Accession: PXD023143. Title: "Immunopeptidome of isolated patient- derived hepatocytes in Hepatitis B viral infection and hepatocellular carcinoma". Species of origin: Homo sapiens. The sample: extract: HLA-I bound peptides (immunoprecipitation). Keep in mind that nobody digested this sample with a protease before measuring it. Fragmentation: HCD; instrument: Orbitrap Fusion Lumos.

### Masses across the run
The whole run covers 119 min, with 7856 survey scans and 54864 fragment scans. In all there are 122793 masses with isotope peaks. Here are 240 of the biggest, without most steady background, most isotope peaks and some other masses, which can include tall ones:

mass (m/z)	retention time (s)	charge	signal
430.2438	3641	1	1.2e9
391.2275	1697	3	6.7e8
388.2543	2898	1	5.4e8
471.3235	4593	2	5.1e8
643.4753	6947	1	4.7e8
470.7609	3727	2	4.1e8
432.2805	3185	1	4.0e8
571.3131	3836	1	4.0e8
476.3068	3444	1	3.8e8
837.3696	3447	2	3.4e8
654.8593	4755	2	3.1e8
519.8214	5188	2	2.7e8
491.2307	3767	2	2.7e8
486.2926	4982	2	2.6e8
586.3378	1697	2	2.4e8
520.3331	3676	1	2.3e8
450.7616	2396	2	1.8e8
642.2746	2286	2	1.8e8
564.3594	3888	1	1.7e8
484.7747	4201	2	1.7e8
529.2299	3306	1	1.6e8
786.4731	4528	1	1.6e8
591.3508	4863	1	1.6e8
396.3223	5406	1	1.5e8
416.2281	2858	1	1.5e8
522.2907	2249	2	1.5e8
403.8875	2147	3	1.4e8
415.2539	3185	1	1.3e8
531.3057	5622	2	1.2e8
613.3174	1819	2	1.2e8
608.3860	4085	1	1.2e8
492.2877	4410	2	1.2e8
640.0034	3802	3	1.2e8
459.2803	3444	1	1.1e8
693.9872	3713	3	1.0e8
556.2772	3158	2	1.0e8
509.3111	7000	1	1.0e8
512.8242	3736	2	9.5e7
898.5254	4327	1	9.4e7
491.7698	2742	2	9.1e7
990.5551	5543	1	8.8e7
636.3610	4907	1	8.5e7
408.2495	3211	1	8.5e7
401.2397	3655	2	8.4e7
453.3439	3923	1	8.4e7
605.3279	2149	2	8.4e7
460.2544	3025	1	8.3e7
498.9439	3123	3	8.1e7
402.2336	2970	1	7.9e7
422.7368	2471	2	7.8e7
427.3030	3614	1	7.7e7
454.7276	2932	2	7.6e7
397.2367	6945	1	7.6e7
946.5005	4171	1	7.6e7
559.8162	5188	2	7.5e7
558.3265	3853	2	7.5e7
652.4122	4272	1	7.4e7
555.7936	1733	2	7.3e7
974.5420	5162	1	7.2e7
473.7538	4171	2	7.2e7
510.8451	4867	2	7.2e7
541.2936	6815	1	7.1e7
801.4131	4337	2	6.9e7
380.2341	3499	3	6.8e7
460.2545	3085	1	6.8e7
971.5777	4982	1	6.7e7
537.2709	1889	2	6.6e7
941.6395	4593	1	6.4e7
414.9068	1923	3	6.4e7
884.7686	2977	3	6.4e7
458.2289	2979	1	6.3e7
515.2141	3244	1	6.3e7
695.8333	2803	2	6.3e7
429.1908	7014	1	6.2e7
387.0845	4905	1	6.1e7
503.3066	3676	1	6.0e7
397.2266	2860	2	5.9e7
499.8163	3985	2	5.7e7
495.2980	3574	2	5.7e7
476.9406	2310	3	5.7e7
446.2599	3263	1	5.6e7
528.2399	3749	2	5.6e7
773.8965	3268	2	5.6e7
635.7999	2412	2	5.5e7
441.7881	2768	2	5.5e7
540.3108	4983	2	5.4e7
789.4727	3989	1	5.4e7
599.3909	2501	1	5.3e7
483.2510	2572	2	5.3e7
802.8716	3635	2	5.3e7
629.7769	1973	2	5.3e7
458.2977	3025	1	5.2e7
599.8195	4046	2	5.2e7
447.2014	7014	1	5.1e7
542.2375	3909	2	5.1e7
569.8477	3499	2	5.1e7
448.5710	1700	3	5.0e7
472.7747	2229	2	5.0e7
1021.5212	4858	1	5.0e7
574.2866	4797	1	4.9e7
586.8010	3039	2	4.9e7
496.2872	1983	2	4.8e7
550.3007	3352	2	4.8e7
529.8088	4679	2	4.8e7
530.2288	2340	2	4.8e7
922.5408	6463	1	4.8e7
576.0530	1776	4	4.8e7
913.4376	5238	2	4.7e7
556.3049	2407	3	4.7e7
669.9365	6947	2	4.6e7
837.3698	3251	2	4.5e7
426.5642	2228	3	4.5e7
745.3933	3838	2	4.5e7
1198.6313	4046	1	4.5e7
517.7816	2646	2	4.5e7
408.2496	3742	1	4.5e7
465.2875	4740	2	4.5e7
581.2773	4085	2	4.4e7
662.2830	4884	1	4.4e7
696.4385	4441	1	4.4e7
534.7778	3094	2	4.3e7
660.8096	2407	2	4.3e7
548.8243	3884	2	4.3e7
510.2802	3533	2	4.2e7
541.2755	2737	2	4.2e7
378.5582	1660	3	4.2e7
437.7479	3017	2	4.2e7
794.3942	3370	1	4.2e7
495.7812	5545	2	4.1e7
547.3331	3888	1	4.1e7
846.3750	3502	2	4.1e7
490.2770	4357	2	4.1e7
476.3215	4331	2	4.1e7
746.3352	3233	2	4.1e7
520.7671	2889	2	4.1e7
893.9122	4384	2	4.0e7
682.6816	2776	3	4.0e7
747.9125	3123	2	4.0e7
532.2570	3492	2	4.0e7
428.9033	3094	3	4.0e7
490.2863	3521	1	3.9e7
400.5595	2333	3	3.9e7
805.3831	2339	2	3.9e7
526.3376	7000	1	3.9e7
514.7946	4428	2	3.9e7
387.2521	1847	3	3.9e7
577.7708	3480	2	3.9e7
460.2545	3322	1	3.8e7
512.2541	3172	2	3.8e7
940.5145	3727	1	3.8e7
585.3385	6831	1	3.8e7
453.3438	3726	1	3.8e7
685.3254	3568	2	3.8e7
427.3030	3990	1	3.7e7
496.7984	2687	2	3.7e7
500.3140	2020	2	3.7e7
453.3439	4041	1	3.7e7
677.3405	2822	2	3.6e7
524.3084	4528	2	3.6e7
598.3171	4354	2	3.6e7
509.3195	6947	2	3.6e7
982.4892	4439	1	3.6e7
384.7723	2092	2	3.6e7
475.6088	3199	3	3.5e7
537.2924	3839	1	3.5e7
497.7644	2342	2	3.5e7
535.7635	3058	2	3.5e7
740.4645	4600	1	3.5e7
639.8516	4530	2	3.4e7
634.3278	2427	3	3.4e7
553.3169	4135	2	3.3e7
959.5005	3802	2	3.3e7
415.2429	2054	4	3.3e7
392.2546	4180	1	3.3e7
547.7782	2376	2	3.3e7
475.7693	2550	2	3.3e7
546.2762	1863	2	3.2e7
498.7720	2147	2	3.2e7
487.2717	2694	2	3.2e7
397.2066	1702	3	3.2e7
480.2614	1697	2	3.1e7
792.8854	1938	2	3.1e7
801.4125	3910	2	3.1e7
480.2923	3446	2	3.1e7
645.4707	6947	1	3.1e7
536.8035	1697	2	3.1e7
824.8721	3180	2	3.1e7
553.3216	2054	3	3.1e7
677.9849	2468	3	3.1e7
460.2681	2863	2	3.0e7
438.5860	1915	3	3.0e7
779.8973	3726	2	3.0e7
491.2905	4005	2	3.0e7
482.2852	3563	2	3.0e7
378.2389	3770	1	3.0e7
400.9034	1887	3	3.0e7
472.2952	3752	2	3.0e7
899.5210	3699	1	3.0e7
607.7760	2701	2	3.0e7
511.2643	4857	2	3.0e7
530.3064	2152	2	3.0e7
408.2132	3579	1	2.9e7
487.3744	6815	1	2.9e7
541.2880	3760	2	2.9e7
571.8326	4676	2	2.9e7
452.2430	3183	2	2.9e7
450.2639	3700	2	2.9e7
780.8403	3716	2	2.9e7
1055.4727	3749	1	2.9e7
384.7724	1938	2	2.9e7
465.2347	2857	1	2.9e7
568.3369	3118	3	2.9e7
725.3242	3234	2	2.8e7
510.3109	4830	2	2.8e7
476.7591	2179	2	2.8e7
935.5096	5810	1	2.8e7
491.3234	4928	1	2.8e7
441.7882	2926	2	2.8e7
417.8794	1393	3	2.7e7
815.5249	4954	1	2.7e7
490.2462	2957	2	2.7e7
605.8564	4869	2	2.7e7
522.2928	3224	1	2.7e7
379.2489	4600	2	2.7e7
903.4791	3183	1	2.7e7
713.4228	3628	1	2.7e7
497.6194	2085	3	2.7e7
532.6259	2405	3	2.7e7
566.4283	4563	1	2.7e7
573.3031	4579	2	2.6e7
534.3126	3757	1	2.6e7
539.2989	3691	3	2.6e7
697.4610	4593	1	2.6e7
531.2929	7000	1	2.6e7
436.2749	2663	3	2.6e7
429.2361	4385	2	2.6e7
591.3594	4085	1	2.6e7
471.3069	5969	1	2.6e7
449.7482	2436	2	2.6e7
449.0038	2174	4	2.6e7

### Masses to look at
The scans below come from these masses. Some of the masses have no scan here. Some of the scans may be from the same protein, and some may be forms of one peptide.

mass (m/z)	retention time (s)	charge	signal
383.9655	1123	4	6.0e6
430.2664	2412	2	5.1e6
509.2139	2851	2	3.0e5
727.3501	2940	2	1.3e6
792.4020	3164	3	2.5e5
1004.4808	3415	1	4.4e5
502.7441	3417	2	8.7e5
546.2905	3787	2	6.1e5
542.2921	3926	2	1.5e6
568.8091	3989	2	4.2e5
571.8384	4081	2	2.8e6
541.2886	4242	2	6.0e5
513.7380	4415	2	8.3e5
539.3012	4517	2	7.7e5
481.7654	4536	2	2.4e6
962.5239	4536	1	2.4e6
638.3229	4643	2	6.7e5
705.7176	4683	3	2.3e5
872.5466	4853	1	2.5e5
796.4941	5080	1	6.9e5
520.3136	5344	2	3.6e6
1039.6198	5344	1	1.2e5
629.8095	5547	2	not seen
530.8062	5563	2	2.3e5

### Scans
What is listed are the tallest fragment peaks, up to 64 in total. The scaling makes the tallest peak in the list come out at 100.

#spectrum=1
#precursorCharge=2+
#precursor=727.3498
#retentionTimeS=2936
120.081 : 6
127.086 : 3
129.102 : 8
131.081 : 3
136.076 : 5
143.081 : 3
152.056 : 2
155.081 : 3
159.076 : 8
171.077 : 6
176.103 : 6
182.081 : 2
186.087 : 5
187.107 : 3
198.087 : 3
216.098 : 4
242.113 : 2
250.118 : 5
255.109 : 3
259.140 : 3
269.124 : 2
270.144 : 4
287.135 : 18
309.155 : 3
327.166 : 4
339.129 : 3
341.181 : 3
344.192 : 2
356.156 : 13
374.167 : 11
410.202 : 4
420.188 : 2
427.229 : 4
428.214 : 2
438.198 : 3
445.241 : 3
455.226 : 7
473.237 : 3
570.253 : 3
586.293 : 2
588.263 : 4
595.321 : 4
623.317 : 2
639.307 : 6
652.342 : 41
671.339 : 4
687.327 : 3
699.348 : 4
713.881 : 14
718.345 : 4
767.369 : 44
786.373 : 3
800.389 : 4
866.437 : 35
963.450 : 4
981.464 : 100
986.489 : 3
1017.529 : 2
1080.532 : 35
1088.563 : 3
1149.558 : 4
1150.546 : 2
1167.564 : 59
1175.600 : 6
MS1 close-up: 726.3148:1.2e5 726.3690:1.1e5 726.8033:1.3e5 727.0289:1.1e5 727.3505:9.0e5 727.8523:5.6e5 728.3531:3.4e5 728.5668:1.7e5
Assigned peaks: y1 +Y 182.08; y5 595.32; y6 +G 652.34; y7 +D 767.37; y8 +V 866.44; y9 +D 981.46; y10 +V 1080.53; y11 +S 1167.56; b2 +TG 159.08; b3 +Q 287.14; b4 +S 374.17; b5 +V 473.24; b6 +D 588.26; b7 +V 687.33; y9-H2O 963.45; y11-H2O 1149.56; y11-NH3 1150.55; y12-H2O^2 639.31; b3-H2O 269.12; b4-H2O 356.16; b5-H2O 455.23; b6-H2O 570.25; a2 131.08; a3 259.14; a5 445.24; prec-H2O^2 718.35; GQ internal 186.09; SV internal 187.11; QS-H2O internal 198.09; QS internal 216.10; imm. Y 136.08
What it could be:
1. TGQSVDVDGGRSLY: 0.99
Source protein: Peroxisomal trans-2-enoyl-CoA reductase (PECR, Q9BY49)

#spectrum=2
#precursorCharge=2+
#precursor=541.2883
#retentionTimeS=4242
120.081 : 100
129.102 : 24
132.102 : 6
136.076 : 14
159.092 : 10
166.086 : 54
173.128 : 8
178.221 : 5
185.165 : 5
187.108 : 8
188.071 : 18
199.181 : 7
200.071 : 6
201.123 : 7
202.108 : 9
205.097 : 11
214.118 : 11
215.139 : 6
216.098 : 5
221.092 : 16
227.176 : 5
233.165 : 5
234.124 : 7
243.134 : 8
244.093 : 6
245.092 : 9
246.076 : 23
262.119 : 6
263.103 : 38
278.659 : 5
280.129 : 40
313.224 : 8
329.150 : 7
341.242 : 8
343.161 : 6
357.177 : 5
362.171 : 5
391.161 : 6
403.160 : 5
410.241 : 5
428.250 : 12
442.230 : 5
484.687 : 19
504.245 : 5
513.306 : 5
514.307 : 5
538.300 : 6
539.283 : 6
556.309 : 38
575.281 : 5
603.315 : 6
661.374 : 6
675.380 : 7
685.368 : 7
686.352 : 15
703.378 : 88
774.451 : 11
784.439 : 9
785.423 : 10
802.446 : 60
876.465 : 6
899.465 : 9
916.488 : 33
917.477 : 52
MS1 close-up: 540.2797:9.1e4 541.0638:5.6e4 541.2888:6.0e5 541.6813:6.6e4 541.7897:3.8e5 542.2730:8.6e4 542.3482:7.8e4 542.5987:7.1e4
Assigned peaks: y1 +F 166.09; y2 +N 280.13; b3 +KAL 313.22; b4 +D 428.25; b5 +Q 556.31; b5^2 278.66; b6 +F 703.38; b7 +V 802.45; b8 +N 916.49; y2-H2O 262.12; y2-NH3 263.10; y3-NH3 362.17; b4-H2O 410.24; b5-H2O 538.30; b5-NH3 539.28; b6-H2O 685.37; b6-NH3 686.35; b7-H2O 784.44; b7-NH3 785.42; b8-NH3 899.47; a6 675.38; a7 774.45; VN internal 214.12; DQ-CO internal 216.10; DQ internal 244.09; LDQ internal 357.18; DQF internal 391.16; LDQF internal 504.25; imm. F 120.08
What it could be:
1. KALDQFVNF: 0.99
Source protein: Structural maintenance of chromosomes protein 3 (SMC3, Q9UQE7)

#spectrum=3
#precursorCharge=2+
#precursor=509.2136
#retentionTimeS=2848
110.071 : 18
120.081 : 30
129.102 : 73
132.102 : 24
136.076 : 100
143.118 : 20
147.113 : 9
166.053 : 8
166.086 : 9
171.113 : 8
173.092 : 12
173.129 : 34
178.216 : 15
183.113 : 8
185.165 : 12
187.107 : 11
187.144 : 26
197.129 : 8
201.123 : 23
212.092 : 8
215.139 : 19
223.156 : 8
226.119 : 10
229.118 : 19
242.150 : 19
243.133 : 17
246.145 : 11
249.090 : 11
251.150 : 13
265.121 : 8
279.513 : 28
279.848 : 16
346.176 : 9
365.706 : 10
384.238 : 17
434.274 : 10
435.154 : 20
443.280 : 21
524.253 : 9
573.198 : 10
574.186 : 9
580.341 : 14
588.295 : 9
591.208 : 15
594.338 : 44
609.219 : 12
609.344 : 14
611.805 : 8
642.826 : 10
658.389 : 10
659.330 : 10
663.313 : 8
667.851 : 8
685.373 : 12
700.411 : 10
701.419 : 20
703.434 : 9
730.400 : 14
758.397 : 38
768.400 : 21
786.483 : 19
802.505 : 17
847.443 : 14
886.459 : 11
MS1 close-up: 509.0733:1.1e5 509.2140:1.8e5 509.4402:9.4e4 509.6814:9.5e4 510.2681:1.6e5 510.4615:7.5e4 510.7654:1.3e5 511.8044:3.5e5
Assigned peaks: y1 +L 132.10; y2 +N 246.15; b2 +TM(ox) 249.09; b4 +AD 435.15; b6 +SS 609.22; y2-NH3 229.12; b6-H2O 591.21; imm. Y 136.08
What it could be:
1. TM(ox)ADSSYNL: 0.99
Source protein: Fermitin family homolog 2 (FERMT2, Q96AC1)

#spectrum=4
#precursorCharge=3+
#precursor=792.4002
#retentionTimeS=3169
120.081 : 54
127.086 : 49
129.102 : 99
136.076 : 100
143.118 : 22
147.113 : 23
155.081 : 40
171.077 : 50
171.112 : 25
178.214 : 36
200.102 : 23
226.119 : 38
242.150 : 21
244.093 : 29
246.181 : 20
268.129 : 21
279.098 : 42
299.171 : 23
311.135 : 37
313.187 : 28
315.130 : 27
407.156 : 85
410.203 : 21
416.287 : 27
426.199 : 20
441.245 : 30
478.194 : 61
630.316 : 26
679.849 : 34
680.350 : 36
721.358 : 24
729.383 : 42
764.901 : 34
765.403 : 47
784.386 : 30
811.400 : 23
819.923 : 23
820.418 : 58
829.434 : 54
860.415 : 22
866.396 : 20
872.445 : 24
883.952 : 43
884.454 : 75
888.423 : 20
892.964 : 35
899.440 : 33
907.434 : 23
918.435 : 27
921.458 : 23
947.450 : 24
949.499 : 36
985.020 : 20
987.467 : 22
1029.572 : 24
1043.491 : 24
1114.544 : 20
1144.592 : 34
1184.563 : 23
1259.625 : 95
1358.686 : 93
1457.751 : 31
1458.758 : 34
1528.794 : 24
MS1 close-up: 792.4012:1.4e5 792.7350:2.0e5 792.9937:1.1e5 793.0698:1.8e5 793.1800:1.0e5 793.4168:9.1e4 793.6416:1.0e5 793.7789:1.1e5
Assigned peaks: y1 +K 147.11; y2 +V 246.18; y4 +AV 416.29; y10 1029.57; y11 +D 1144.59; y12 +D 1259.63; y12^2 630.32; y13 +V 1358.69; y13^2 679.85; y14 +V 1457.75; y14^2 729.38; y15 +A 1528.79; y15^2 764.90; y17^2 +QQ 892.96; y18^2 +L 949.50; y19^2 +A 985.02; b2 +YD 279.10; b3 +Q 407.16; b4 +A 478.19; b8 918.44; y1-H2O 129.10; y16-H2O^2 819.92; y16-NH3^2 820.42; y17-H2O^2 883.95; y17-NH3^2 884.45; AV-CO internal 143.12; AV internal 171.11; QA internal 200.10; LQ internal 242.15; DQ internal 244.09; QAV internal 299.17; QAL internal 313.19; DQA internal 315.13; QALQ internal 441.25; imm. Y 136.08; y13^2+i 680.35; y15^2+i 765.40; y14+i 1458.76
What it could be:
1. YDQALQQAVVDDDANNAKAVVK: 0.99
Source protein: CD81 antigen (CD81, P60033)

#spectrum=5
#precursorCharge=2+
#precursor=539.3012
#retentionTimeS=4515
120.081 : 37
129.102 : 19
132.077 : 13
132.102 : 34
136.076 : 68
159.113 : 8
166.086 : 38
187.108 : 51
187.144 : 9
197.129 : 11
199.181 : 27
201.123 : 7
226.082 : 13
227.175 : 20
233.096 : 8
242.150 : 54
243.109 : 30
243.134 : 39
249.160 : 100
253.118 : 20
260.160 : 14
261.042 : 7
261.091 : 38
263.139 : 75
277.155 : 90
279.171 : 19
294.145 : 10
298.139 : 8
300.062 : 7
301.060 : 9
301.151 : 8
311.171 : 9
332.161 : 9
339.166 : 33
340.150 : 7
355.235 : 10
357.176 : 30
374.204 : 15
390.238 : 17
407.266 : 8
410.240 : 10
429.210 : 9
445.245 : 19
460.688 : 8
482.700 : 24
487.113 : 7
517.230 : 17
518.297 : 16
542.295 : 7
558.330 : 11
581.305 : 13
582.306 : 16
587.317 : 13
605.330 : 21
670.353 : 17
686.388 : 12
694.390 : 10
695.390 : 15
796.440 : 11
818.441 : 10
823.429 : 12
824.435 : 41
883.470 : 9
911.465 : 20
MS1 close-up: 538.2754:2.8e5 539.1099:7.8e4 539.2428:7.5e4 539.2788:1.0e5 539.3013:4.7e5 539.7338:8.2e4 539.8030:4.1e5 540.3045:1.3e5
Assigned peaks: y1 +L 132.10; y2 +Q 260.16; y3 +N 374.20; b2 +YL 277.16; b3 +L 390.24; b4 +Q 518.30; b5 +S 605.33; b7 +VN 818.44; y2-H2O 242.15; y2-NH3 243.13; y3-NH3 357.18; y5-H2O 542.30; y6-H2O 670.35; b5-H2O 587.32; b6-H2O 686.39; a2 249.16; SVN internal 301.15; LLQ internal 355.24; QSVN internal 429.21; imm. Y 136.08
What it could be:
1. YLLQSVNQL: 0.99
Source protein: Structural maintenance of chromosomes flexible hinge domain-containing protein 1 (SMCHD1, A6NHR9)

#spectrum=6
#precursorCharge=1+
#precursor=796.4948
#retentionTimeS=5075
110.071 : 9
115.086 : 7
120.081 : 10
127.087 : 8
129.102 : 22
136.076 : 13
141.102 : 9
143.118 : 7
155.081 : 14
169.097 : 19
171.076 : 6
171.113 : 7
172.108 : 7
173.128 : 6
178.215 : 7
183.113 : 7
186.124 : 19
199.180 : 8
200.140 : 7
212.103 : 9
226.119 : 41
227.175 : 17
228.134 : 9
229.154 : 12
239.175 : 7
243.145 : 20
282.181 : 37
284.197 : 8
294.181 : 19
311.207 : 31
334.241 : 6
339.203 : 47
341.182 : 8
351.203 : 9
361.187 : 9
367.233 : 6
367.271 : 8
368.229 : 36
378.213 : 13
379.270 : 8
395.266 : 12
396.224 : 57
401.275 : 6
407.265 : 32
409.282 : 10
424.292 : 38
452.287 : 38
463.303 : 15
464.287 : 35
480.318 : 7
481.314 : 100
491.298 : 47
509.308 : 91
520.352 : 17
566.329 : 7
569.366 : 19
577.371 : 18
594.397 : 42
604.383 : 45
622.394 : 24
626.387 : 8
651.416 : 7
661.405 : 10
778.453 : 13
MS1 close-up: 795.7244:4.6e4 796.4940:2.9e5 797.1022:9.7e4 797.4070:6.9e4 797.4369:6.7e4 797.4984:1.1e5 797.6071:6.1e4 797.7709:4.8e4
Assigned peaks: y4 401.28; y6 +PA 569.37; y7 +G 626.39; b2 +GL 171.11; b3 +G 228.13; b5 +PA 396.22; b6 +L 509.31; b7 +L 622.39; b5-H2O 378.21; b6-H2O 491.30; b7-H2O 604.38; b8-H2O 661.41; a2 143.12; a3 200.14; a5 368.23; a6 481.31; a7 594.40; GPA internal 226.12; PAL internal 282.18; LLG internal 284.20; LGPA internal 339.20; PALL internal 395.27; PALLG internal 452.29
What it could be:
1. GLGPALLGV: 0.99
Source protein: Hydroxyacylglutathione hydrolase, mitochondrial (HAGH, Q16775)

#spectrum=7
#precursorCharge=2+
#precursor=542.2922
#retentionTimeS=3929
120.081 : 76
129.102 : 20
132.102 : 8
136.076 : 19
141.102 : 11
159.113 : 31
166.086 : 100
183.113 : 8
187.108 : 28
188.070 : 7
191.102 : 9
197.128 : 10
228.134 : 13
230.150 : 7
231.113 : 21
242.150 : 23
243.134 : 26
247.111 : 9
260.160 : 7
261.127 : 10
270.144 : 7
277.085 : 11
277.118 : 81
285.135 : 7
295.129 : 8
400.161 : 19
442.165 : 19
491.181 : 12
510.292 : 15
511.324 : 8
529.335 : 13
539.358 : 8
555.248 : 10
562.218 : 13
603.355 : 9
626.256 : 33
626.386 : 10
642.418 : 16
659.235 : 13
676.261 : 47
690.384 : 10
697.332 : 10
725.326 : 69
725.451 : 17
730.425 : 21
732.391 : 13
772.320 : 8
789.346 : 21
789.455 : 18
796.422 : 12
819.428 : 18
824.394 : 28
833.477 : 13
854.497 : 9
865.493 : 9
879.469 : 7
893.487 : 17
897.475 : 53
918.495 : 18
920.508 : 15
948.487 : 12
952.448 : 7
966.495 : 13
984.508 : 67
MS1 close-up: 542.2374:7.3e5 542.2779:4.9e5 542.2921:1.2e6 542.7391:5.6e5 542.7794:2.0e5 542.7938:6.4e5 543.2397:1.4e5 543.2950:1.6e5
Assigned peaks: y1 +F 166.09; y2 +E 295.13; y3 +M(ox) 442.17; y4 +L 555.25; y6 +KI 796.42; y7 +T 897.48; y8 +S 984.51; b2 +VS 187.11; b5 +TKI 529.34; b6 +L 642.42; b7 +M(ox) 789.46; b8 +E 918.50; y2-H2O 277.12; y7-CH4SO 833.48; y7-H2O 879.47; y8-CH4SO 920.51; y8-H2O 966.50; b3-H2O 270.14; b5-H2O 511.32; b7-CH4SO 725.45; b8-CH4SO 854.50; a2 159.11; a3 260.16; prec-CH4SO^2 510.29; TK internal 230.15; LM(ox) internal 261.13; M(ox)E internal 277.09; imm. F 120.08
What it could be:
1. VSTKILM(ox)EF: 0.99
Source protein: Structural maintenance of chromosomes protein 3 (SMC3, Q9UQE7)
Apparently also in the isolation window: VM(ox)DEANLEF (2+), giving b2 247.11; b4 491.18; b5 562.22; b6 676.26; b7 789.35

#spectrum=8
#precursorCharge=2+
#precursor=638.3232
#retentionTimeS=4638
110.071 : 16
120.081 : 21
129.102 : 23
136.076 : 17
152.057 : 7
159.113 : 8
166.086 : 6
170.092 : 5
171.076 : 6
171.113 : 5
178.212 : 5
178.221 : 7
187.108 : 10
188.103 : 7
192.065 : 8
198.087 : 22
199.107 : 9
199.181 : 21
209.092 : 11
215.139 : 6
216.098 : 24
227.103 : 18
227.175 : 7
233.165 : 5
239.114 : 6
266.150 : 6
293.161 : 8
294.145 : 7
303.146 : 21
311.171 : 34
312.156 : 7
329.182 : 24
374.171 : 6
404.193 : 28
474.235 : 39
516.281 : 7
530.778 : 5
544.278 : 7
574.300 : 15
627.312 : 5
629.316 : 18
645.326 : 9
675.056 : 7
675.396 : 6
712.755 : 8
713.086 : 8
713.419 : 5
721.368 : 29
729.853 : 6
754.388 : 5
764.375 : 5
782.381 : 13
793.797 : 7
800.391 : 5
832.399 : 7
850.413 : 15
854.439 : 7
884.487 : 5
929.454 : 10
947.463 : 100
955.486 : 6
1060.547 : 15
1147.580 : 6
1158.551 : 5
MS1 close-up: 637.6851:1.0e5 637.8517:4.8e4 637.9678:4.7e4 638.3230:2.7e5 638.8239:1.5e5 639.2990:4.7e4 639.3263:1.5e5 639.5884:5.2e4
Assigned peaks: y1 +F 166.09; y2 +H 303.15; y3 +T 404.19; y5 +GI 574.30; y6 +F 721.37; y7 +E 850.41; y8 +P 947.46; y8^2 474.24; y9 +L 1060.55; y9^2 530.78; y10 +S 1147.58; b2 +QS 216.10; b3 +L 329.18; y7-H2O 832.40; y8-H2O 929.45; b2-H2O 198.09; b3-H2O 311.17; b3-NH3 312.16; b8-H2O 854.44; b9-H2O 955.49; a2 188.10; prec-H2O^2 629.32; GI internal 171.11; PE-CO internal 199.11; PE-H2O internal 209.09; IT internal 215.14; PE internal 227.10; TH internal 239.11; PEF internal 374.17; PEFGI internal 544.28; PEFGIT internal 645.33; imm. H 110.07; imm. F 120.08
What it could be:
1. QSLPEFGITHF: 0.99
Source protein: Fermitin family homolog 2 (FERMT2, Q96AC1)

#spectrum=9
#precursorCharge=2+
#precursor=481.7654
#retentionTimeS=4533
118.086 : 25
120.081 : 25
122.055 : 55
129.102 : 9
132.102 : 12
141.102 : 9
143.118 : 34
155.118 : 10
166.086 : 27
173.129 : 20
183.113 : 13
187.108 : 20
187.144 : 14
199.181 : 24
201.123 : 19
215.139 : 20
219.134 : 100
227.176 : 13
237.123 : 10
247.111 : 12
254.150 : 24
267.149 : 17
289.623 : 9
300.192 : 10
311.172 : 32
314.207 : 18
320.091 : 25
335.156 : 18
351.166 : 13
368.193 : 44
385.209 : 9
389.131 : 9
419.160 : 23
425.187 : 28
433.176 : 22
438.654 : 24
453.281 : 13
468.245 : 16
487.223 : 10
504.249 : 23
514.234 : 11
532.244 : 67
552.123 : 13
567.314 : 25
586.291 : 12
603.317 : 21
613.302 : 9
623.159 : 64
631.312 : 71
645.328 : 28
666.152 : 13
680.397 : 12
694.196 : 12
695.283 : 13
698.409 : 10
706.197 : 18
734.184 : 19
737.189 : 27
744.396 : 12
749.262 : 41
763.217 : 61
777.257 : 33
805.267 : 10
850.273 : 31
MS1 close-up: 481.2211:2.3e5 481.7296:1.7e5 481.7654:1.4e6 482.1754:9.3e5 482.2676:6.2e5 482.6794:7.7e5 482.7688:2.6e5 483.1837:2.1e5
Assigned peaks: y1 +V 118.09; y2 +T 219.13; b2 +VM(ox) 247.11; b4 +GD 419.16; b5 +L 532.24; b6 +V 631.31; b7 +L 744.40; y2-H2O 201.12; y3-H2O 314.21; y7-H2O 698.41; b2-CH4SO 183.11; b5-CH4SO 468.25; b5-H2O 514.23; b6-CH4SO 567.31; b6-H2O 613.30; b7-CH4SO 680.40; a5 504.25; a6 603.32; M(ox)GD internal 320.09; GDLV internal 385.21; M(ox)GDL internal 433.18
What it could be:
1. VM(ox)GDLVLTV: 0.99
Source protein: TYRO protein tyrosine kinase-binding protein (TYROBP, O43914)

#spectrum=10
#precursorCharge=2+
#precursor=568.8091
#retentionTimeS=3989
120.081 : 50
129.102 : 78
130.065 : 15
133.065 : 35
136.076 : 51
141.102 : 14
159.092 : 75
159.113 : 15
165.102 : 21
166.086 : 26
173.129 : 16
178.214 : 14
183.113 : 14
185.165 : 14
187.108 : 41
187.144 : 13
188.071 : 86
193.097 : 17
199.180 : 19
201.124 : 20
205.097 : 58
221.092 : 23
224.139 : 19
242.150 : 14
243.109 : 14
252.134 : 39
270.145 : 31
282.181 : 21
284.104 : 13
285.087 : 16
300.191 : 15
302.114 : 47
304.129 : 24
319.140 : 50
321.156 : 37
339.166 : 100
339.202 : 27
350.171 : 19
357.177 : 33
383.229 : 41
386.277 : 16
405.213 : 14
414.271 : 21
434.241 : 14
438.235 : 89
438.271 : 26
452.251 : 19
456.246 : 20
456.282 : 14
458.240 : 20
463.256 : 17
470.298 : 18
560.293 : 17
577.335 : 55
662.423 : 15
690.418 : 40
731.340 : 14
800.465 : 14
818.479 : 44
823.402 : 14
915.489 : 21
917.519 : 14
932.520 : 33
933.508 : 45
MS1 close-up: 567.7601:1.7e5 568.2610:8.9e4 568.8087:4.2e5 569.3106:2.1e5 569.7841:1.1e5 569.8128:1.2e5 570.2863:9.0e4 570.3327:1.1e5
Assigned peaks: y1 +W 205.10; y2 +N 319.14; b4 414.27; b5 +Y 577.34; b6 +L 690.42; b7 +Q 818.48; b8 +N 932.52; y2-NH3 302.11; b7-H2O 800.47; b8-NH3 915.49; a4 386.28; a6 662.42; SVY internal 350.17; YLQ internal 405.21; SVYL internal 463.26; imm. Y 136.08; imm. W 159.09
What it could be:
1. KVSVYLQNW: 0.99
Source protein: COP9 signalosome complex subunit 1 (GPS1, Q13098)

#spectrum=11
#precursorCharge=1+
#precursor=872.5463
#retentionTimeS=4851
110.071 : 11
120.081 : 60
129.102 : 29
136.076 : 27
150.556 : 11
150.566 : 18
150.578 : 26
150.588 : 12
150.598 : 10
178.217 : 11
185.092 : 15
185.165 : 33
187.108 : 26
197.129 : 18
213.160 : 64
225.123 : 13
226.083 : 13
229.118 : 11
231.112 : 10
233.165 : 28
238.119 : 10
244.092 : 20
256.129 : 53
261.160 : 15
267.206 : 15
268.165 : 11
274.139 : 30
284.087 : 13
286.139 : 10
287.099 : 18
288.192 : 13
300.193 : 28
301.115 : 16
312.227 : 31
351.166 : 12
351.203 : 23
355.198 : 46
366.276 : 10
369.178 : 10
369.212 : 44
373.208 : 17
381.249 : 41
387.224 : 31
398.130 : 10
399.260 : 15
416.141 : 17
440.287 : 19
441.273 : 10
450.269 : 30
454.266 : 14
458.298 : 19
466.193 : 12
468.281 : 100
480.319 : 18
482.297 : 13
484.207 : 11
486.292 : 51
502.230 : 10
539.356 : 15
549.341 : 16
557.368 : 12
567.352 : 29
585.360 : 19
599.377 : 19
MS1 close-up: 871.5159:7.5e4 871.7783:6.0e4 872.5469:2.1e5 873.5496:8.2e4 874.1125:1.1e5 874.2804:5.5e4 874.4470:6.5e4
Assigned peaks: y3 +LGV 288.19; b2 +VL 213.16; b3 +V 312.23; b4 +S 399.26; b5 +S 486.29; b6 +V 585.36; b4-H2O 381.25; b5-H2O 468.28; b6-H2O 567.35; a2 185.17; a5 458.30; a6 557.37; VSS-H2O internal 256.13; VSS internal 274.14; LVS internal 300.19; VSSV internal 373.21; LVSS internal 387.22
What it could be:
1. VLVSSVLGV: 0.80
2. SSVLVVGIV: 0.20
More than one peptide fits the precursor and some of the fragments.
Source protein: Single Ig IL-1-related receptor (SIGIRR, Q6IA17), if the peptide is right

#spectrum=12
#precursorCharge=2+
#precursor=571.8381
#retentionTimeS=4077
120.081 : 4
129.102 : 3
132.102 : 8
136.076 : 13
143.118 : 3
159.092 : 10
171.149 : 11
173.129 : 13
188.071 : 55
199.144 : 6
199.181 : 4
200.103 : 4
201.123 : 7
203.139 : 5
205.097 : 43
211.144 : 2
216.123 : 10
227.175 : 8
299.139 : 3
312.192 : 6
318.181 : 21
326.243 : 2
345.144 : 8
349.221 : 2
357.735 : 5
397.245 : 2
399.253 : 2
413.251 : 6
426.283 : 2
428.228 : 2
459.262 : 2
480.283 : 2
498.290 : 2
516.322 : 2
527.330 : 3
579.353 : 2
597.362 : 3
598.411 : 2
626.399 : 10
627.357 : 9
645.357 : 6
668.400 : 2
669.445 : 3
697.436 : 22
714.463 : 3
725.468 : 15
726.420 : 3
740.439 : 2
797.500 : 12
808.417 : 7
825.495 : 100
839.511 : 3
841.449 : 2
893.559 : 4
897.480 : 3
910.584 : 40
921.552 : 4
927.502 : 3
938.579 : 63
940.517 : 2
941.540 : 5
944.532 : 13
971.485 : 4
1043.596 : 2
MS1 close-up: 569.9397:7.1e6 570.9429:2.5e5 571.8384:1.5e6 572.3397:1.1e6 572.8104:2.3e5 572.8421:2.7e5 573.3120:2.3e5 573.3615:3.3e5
Assigned peaks: y1 +W 205.10; y2 +L 318.18; y8 944.53; y9 +V 1043.60; b2 +VV 199.14; b4 +AR 426.28; b5 +T 527.33; b6 +V 626.40; b7 +A 697.44; b7^2 349.22; b8 +Q 825.50; b8^2 413.25; b9 +L 938.58; y3-H2O 428.23; y8-NH3 927.50; b9-NH3 921.55; a2 171.15; a7 669.45; a8 797.50; a9 910.58; TV-CO internal 173.13; AQ internal 200.10; TV internal 201.12; imm. W 159.09
What it could be:
1. VVARTVAQLW: 0.99
Source protein: tRNA N6-adenosine threonylcarbamoyltransferase (OSGEP, Q9NPF4)

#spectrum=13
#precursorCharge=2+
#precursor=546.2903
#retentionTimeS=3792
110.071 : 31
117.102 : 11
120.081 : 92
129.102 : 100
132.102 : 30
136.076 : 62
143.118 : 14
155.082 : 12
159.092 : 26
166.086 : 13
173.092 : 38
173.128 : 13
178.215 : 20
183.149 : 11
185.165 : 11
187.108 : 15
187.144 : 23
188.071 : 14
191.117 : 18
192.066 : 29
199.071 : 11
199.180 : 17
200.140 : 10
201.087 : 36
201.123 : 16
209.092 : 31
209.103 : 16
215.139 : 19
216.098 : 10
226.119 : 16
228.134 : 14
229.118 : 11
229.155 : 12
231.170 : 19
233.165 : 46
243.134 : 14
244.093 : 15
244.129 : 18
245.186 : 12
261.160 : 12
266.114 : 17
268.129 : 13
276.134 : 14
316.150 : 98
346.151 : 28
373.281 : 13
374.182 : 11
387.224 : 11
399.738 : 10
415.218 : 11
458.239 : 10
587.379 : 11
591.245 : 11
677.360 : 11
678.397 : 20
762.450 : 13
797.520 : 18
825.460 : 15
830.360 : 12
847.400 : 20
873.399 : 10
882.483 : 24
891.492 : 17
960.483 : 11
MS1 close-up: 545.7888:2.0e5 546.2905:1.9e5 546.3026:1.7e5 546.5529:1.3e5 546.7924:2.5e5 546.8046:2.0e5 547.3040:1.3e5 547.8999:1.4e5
Assigned peaks: y1 +L 132.10; y2 +L 245.19; y3 +K 373.28; y6 +NFQ 762.45; y7 +E 891.49; b2 +AE 201.09; b5 +ENF 591.25; b7 +QK 847.40; b8 +L 960.48; b7-NH3 830.36; a2 173.09; imm. F 120.08
What it could be:
1. AEENFQKLL: 0.99
Source protein: Antiviral innate immune response effector IFIT1 (IFIT1, P09914)

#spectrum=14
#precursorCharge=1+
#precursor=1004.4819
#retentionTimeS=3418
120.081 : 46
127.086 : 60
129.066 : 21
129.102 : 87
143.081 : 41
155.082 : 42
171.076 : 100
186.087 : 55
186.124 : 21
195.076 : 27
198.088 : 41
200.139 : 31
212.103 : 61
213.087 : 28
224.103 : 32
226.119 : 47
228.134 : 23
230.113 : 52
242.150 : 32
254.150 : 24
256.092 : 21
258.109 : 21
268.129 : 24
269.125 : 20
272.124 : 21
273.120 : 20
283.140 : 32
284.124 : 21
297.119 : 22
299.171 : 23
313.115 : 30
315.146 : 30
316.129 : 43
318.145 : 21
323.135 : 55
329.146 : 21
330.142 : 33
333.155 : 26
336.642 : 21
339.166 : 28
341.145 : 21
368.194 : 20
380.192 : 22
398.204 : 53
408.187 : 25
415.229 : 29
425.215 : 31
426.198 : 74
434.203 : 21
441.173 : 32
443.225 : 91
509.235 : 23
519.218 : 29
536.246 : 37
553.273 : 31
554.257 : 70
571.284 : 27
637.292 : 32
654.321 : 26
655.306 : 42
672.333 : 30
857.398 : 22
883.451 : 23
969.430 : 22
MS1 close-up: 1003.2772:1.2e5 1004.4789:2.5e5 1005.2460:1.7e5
Assigned peaks: y2 +QW 333.16; y3 +T 434.20; b4 330.14; b5 +L 443.23; b6 +Q 571.28; b7 +T 672.33; y2-H2O 315.15; b4-NH3 313.12; b5-H2O 425.22; b5-NH3 426.20; b6-H2O 553.27; b6-NH3 554.26; b7-H2O 654.32; b7-NH3 655.31; a5 415.23; SAN internal 273.12; ANL internal 299.17
What it could be:
1. GSANLQTQW: 0.99
Source protein: Protein C-mannosyl-transferase DPY19L1 (DPY19L1, Q2PZI1)

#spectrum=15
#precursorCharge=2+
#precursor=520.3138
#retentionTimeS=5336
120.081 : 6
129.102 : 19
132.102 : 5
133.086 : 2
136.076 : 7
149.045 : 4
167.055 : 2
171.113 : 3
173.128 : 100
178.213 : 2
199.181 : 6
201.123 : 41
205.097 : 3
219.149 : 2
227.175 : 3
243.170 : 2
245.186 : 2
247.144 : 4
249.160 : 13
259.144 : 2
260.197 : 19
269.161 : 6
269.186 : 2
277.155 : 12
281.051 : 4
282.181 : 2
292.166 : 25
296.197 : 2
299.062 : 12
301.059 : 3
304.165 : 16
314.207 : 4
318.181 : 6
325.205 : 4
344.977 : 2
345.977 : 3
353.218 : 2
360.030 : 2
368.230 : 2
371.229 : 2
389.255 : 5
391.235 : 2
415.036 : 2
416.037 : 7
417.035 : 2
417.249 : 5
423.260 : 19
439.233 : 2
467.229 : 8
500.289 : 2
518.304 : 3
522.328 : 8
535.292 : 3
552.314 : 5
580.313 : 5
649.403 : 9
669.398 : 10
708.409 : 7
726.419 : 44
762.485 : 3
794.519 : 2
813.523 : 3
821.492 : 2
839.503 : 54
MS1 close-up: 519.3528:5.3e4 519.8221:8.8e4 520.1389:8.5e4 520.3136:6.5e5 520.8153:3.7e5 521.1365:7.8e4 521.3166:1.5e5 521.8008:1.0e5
Assigned peaks: y1 +L 132.10; y2 +K 260.20; y3 +Y 423.26; y4 +V 522.33; y5 +F 669.40; y6 +G 726.42; y7 +L 839.50; b2 +SL 201.12; b3 +L 314.21; b4 +G 371.23; y2-NH3 243.17; b3-H2O 296.20; b4-H2O 353.22; b5-H2O 500.29; a2 173.13; LG internal 171.11; LL-CO internal 199.18; GF internal 205.10; FV-CO internal 219.15; LL internal 227.18; FV internal 247.14; YK internal 292.17; GFV internal 304.17; LGF internal 318.18; VYK internal 391.24; LGFV internal 417.25; GFVY internal 467.23; imm. F 120.08; imm. Y 136.08
What it could be:
1. SLLGFVYKL: 0.99
Source protein: Antiviral innate immune response effector IFIT1 (IFIT1, P09914)

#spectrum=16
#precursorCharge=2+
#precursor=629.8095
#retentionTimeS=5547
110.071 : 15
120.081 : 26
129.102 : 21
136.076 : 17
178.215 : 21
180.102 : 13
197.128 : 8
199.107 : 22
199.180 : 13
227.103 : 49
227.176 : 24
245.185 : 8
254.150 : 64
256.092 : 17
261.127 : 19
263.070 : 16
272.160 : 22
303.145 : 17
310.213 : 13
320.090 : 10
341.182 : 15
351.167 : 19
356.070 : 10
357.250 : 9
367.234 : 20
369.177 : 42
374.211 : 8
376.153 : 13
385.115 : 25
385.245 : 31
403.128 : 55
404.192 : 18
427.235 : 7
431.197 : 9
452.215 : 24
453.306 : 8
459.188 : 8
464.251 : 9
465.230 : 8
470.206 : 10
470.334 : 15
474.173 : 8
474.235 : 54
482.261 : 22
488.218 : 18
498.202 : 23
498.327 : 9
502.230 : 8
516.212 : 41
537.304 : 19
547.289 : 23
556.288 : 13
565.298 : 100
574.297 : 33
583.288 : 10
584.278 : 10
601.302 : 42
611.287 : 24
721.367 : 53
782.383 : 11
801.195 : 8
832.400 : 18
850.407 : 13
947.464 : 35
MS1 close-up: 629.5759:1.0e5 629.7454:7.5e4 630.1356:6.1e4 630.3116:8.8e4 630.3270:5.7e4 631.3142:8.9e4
Against scan 8, this peptide measures about 17.03 Da lighter. The peaks in common include scan 8's y2, y3, y5, y6, y7, y8 and y8^2.
Assigned peaks: y2 +HF 303.15; y3 +T 404.19; y5 +GI 574.30; y6 +F 721.37; y7 +E 850.41; y8 +P 947.46; y8^2 474.24; y5-H2O 556.29; y7-H2O 832.40; y8-H2O^2 465.23; GIT-H2O internal 254.15; GIT internal 272.16; imm. H 110.07; imm. F 120.08
What it could be:
1. (pyro)-QSLPEFGITHF: 0.99
Source protein: Fermitin family homolog 2 (FERMT2, Q96AC1)

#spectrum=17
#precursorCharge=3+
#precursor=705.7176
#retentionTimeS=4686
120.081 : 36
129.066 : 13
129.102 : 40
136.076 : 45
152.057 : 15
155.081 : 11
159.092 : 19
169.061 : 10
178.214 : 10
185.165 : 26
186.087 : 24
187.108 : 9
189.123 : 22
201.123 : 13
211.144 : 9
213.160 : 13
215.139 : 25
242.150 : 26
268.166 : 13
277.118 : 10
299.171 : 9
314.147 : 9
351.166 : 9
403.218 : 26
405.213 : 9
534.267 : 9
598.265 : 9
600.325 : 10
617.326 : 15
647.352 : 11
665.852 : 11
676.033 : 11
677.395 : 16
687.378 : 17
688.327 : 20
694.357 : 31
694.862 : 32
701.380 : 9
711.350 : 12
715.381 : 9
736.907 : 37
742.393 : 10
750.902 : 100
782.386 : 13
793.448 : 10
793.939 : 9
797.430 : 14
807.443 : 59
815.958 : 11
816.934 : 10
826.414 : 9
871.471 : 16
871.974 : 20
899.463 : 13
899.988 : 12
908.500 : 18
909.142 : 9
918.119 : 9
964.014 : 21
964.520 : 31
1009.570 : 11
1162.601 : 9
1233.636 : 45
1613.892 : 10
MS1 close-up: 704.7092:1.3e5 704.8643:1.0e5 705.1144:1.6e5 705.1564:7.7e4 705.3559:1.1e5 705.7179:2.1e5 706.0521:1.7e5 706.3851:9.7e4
Assigned peaks: y2 +VA 189.12; y14^2 736.91; b10 1162.60; b11 +A 1233.64; b11^2 617.33; b12^2 +P 665.85; b13^2 +G 694.36; b14^2 +L 750.90; b15 +L 1613.89; b15^2 807.44; b16^2 +Q 871.47; b17^2 +G 899.99; b18^2 +Q 964.01; y3-H2O 299.17; b7-NH3 782.39; b14-NH3^2 742.39; PG internal 155.08; QG internal 186.09; LQ internal 242.15; PGL internal 268.17; QGQ internal 314.15; imm. Y 136.08; imm. W 159.09; b13^2+i 694.86; b16^2+i 871.97; b18^2+i 964.52
What it could be:
1. (ac)-ASWAKGRSYLAPGLLQGQVA: 0.99
Source protein: Peroxisomal trans-2-enoyl-CoA reductase (PECR, Q9BY49)

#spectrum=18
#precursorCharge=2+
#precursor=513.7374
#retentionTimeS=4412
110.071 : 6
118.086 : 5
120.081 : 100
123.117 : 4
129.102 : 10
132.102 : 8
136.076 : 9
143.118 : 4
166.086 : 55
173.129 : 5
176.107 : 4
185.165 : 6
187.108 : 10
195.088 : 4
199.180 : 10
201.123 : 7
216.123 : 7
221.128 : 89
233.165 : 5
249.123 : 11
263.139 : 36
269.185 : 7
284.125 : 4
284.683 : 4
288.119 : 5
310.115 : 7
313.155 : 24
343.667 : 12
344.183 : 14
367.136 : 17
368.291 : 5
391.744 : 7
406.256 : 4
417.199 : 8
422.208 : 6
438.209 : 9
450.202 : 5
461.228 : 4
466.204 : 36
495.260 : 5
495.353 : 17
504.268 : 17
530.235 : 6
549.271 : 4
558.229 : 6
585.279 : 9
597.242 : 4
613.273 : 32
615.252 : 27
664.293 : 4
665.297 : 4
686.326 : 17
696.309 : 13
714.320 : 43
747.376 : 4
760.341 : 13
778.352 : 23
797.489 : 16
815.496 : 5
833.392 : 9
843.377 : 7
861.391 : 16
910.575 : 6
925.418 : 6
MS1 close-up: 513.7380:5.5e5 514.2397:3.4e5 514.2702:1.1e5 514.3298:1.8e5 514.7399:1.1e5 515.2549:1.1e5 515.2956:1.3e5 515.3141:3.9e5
Assigned peaks: y1 +F 166.09; y2 +F 313.16; y7 778.35; y8 +F 925.42; b2 +TF 249.12; b5 +DGH 558.23; b6 +G 615.25; b7 +V 714.32; b8 +F 861.39; y7-H2O 760.34; b6-H2O 597.24; b7-H2O 696.31; b8-H2O 843.38; a2 221.13; a5 530.24; a7 686.33; a8 833.39; GH internal 195.09; DGH internal 310.12; DGHG internal 367.14; imm. H 110.07; imm. F 120.08
What it could be:
1. TFDGHGVFF: 0.99
Source protein: Cytochrome P450 2S1 (CYP2S1, Q96SQ9)

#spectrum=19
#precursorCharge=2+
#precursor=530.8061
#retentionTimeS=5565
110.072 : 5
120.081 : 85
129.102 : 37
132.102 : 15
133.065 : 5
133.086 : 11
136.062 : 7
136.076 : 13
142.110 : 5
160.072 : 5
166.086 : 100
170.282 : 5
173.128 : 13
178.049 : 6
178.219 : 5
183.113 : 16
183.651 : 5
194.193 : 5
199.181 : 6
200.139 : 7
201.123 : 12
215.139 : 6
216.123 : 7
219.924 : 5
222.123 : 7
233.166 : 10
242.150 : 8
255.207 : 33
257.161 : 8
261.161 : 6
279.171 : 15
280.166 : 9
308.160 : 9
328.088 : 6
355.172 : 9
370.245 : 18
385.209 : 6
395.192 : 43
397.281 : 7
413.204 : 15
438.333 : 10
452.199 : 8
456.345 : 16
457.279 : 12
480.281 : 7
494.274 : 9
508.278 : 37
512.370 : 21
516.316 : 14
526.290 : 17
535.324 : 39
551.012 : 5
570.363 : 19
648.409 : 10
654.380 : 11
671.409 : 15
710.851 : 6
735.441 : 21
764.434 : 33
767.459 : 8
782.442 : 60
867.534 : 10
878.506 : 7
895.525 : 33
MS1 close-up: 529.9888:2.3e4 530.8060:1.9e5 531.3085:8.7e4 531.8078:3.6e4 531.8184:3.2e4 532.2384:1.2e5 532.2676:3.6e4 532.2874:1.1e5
Assigned peaks: y1 +F 166.09; y2 +L 279.17; y4 +KQ 535.32; y5 +L 648.41; y6 +S 735.44; b4 413.20; b5 +L 526.29; b6 +K 654.38; b7 +Q 782.44; b8 +L 895.53; y2-H2O 261.16; b3-H2O 308.16; b4-H2O 395.19; b5-H2O 508.28; b7-H2O 764.43; b8-NH3 878.51; a4 385.21; a8 867.53; LS-CO internal 173.13; LS-H2O internal 183.11; LS internal 201.12; TL internal 215.14; QL internal 242.15; KQ internal 257.16; LKQ internal 370.25; SLKQ internal 457.28; imm. F 120.08
What it could be:
1. (pyro)-QTLSLKQLF: 0.99
Source protein: Structural maintenance of chromosomes protein 3 (SMC3, Q9UQE7)

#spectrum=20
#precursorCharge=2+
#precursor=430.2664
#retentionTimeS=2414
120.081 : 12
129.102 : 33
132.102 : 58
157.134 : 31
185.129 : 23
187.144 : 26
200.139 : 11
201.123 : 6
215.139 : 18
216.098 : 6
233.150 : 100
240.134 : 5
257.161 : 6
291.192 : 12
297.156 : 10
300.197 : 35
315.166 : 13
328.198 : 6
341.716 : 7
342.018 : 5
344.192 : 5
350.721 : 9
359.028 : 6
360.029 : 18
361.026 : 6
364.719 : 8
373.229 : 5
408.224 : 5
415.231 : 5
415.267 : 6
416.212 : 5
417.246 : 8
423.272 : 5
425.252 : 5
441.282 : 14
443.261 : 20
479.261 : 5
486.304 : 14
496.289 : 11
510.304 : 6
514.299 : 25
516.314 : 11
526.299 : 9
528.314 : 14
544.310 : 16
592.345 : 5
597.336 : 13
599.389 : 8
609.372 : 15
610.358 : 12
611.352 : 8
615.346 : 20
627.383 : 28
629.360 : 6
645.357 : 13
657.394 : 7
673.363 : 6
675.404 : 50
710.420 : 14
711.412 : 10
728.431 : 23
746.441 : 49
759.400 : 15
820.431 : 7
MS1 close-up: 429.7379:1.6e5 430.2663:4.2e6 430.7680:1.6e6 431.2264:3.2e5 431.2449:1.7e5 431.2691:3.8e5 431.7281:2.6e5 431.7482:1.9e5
Assigned peaks: y1 +I 132.10; y2 +T 233.15; y6 675.40; y7 +A 746.44; b2 +IA 185.13; b4 +KQ 441.28; b5 +S 528.31; b6 +V 627.38; b7 +T 728.43; b7^2 364.72; y2-H2O 215.14; y6-H2O 657.39; b4-H2O 423.27; b5-H2O 510.30; b6-H2O 609.37; b6-NH3 610.36; b7-H2O 710.42; a2 157.13; a6 599.39; AK internal 200.14; VT internal 201.12; QS internal 216.10; KQ internal 257.16; QSV-H2O internal 297.16; QSV internal 315.17; AKQ internal 328.20; KQS internal 344.19; AKQS internal 415.23; QSVT internal 416.21; KQSV internal 443.26
What it could be:
1. IAKQSVTI: 0.99
Source protein: S-phase kinase-associated protein 1 (SKP1, P63208)

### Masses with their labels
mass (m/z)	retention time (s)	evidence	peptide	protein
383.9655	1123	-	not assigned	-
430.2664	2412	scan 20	IAKQSVTI	SKP1
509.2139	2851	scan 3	TM(ox)ADSSYNL	FERMT2
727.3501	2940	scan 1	TGQSVDVDGGRSLY	PECR
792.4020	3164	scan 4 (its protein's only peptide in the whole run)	YDQALQQAVVDDDANNAKAVVK	CD81 (rests on one peptide)
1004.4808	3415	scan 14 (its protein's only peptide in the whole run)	GSANLQTQW	DPY19L1 (rests on one peptide)
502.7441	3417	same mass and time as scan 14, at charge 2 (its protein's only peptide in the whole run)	GSANLQTQW	DPY19L1 (rests on one peptide)
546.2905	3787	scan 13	AEENFQKLL	IFIT1
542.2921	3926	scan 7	VSTKILM(ox)EF	SMC3
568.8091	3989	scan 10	KVSVYLQNW	GPS1
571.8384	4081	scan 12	VVARTVAQLW	OSGEP
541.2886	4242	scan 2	KALDQFVNF	SMC3
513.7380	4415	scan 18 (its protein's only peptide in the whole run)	TFDGHGVFF	CYP2S1 (rests on one peptide)
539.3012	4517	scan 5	YLLQSVNQL	SMCHD1
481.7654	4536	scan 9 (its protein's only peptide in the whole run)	VM(ox)GDLVLTV	TYROBP (rests on one peptide)
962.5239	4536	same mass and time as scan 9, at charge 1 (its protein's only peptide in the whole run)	VM(ox)GDLVLTV	TYROBP (rests on one peptide)
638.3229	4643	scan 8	QSLPEFGITHF	FERMT2
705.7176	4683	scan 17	(ac)-ASWAKGRSYLAPGLLQGQVA	PECR
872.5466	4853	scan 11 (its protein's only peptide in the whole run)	VLVSSVLGV (uncertain)	SIGIRR, if the peptide is right (rests on one peptide)
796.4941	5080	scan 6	GLGPALLGV	HAGH
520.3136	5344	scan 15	SLLGFVYKL	IFIT1
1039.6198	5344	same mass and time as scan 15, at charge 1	SLLGFVYKL	IFIT1
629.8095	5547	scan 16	(pyro)-QSLPEFGITHF	FERMT2
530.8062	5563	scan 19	(pyro)-QTLSLKQLF	SMC3

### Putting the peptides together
- Scans 1 and 17: 2 peptides of Peroxisomal trans-2-enoyl-CoA reductase (PECR, Q9BY49). These scans cover residues 2-21 and 255-268 of its 303 residues.
- Scans 2, 7 and 19: 3 peptides of Structural maintenance of chromosomes protein 3 (SMC3, Q9UQE7). These scans cover residues 568-576, 958-966 and 985-993 of its 1217 residues.
- Scans 3, 8 and 16: 2 peptides of Fermitin family homolog 2 (FERMT2, Q96AC1). These scans cover residues 479-487 and 563-573 of its 680 residues.
- Scans 13 and 15: 2 peptides of Antiviral innate immune response effector IFIT1 (IFIT1, P09914). These scans cover residues 359-367 and 441-449 of its 478 residues.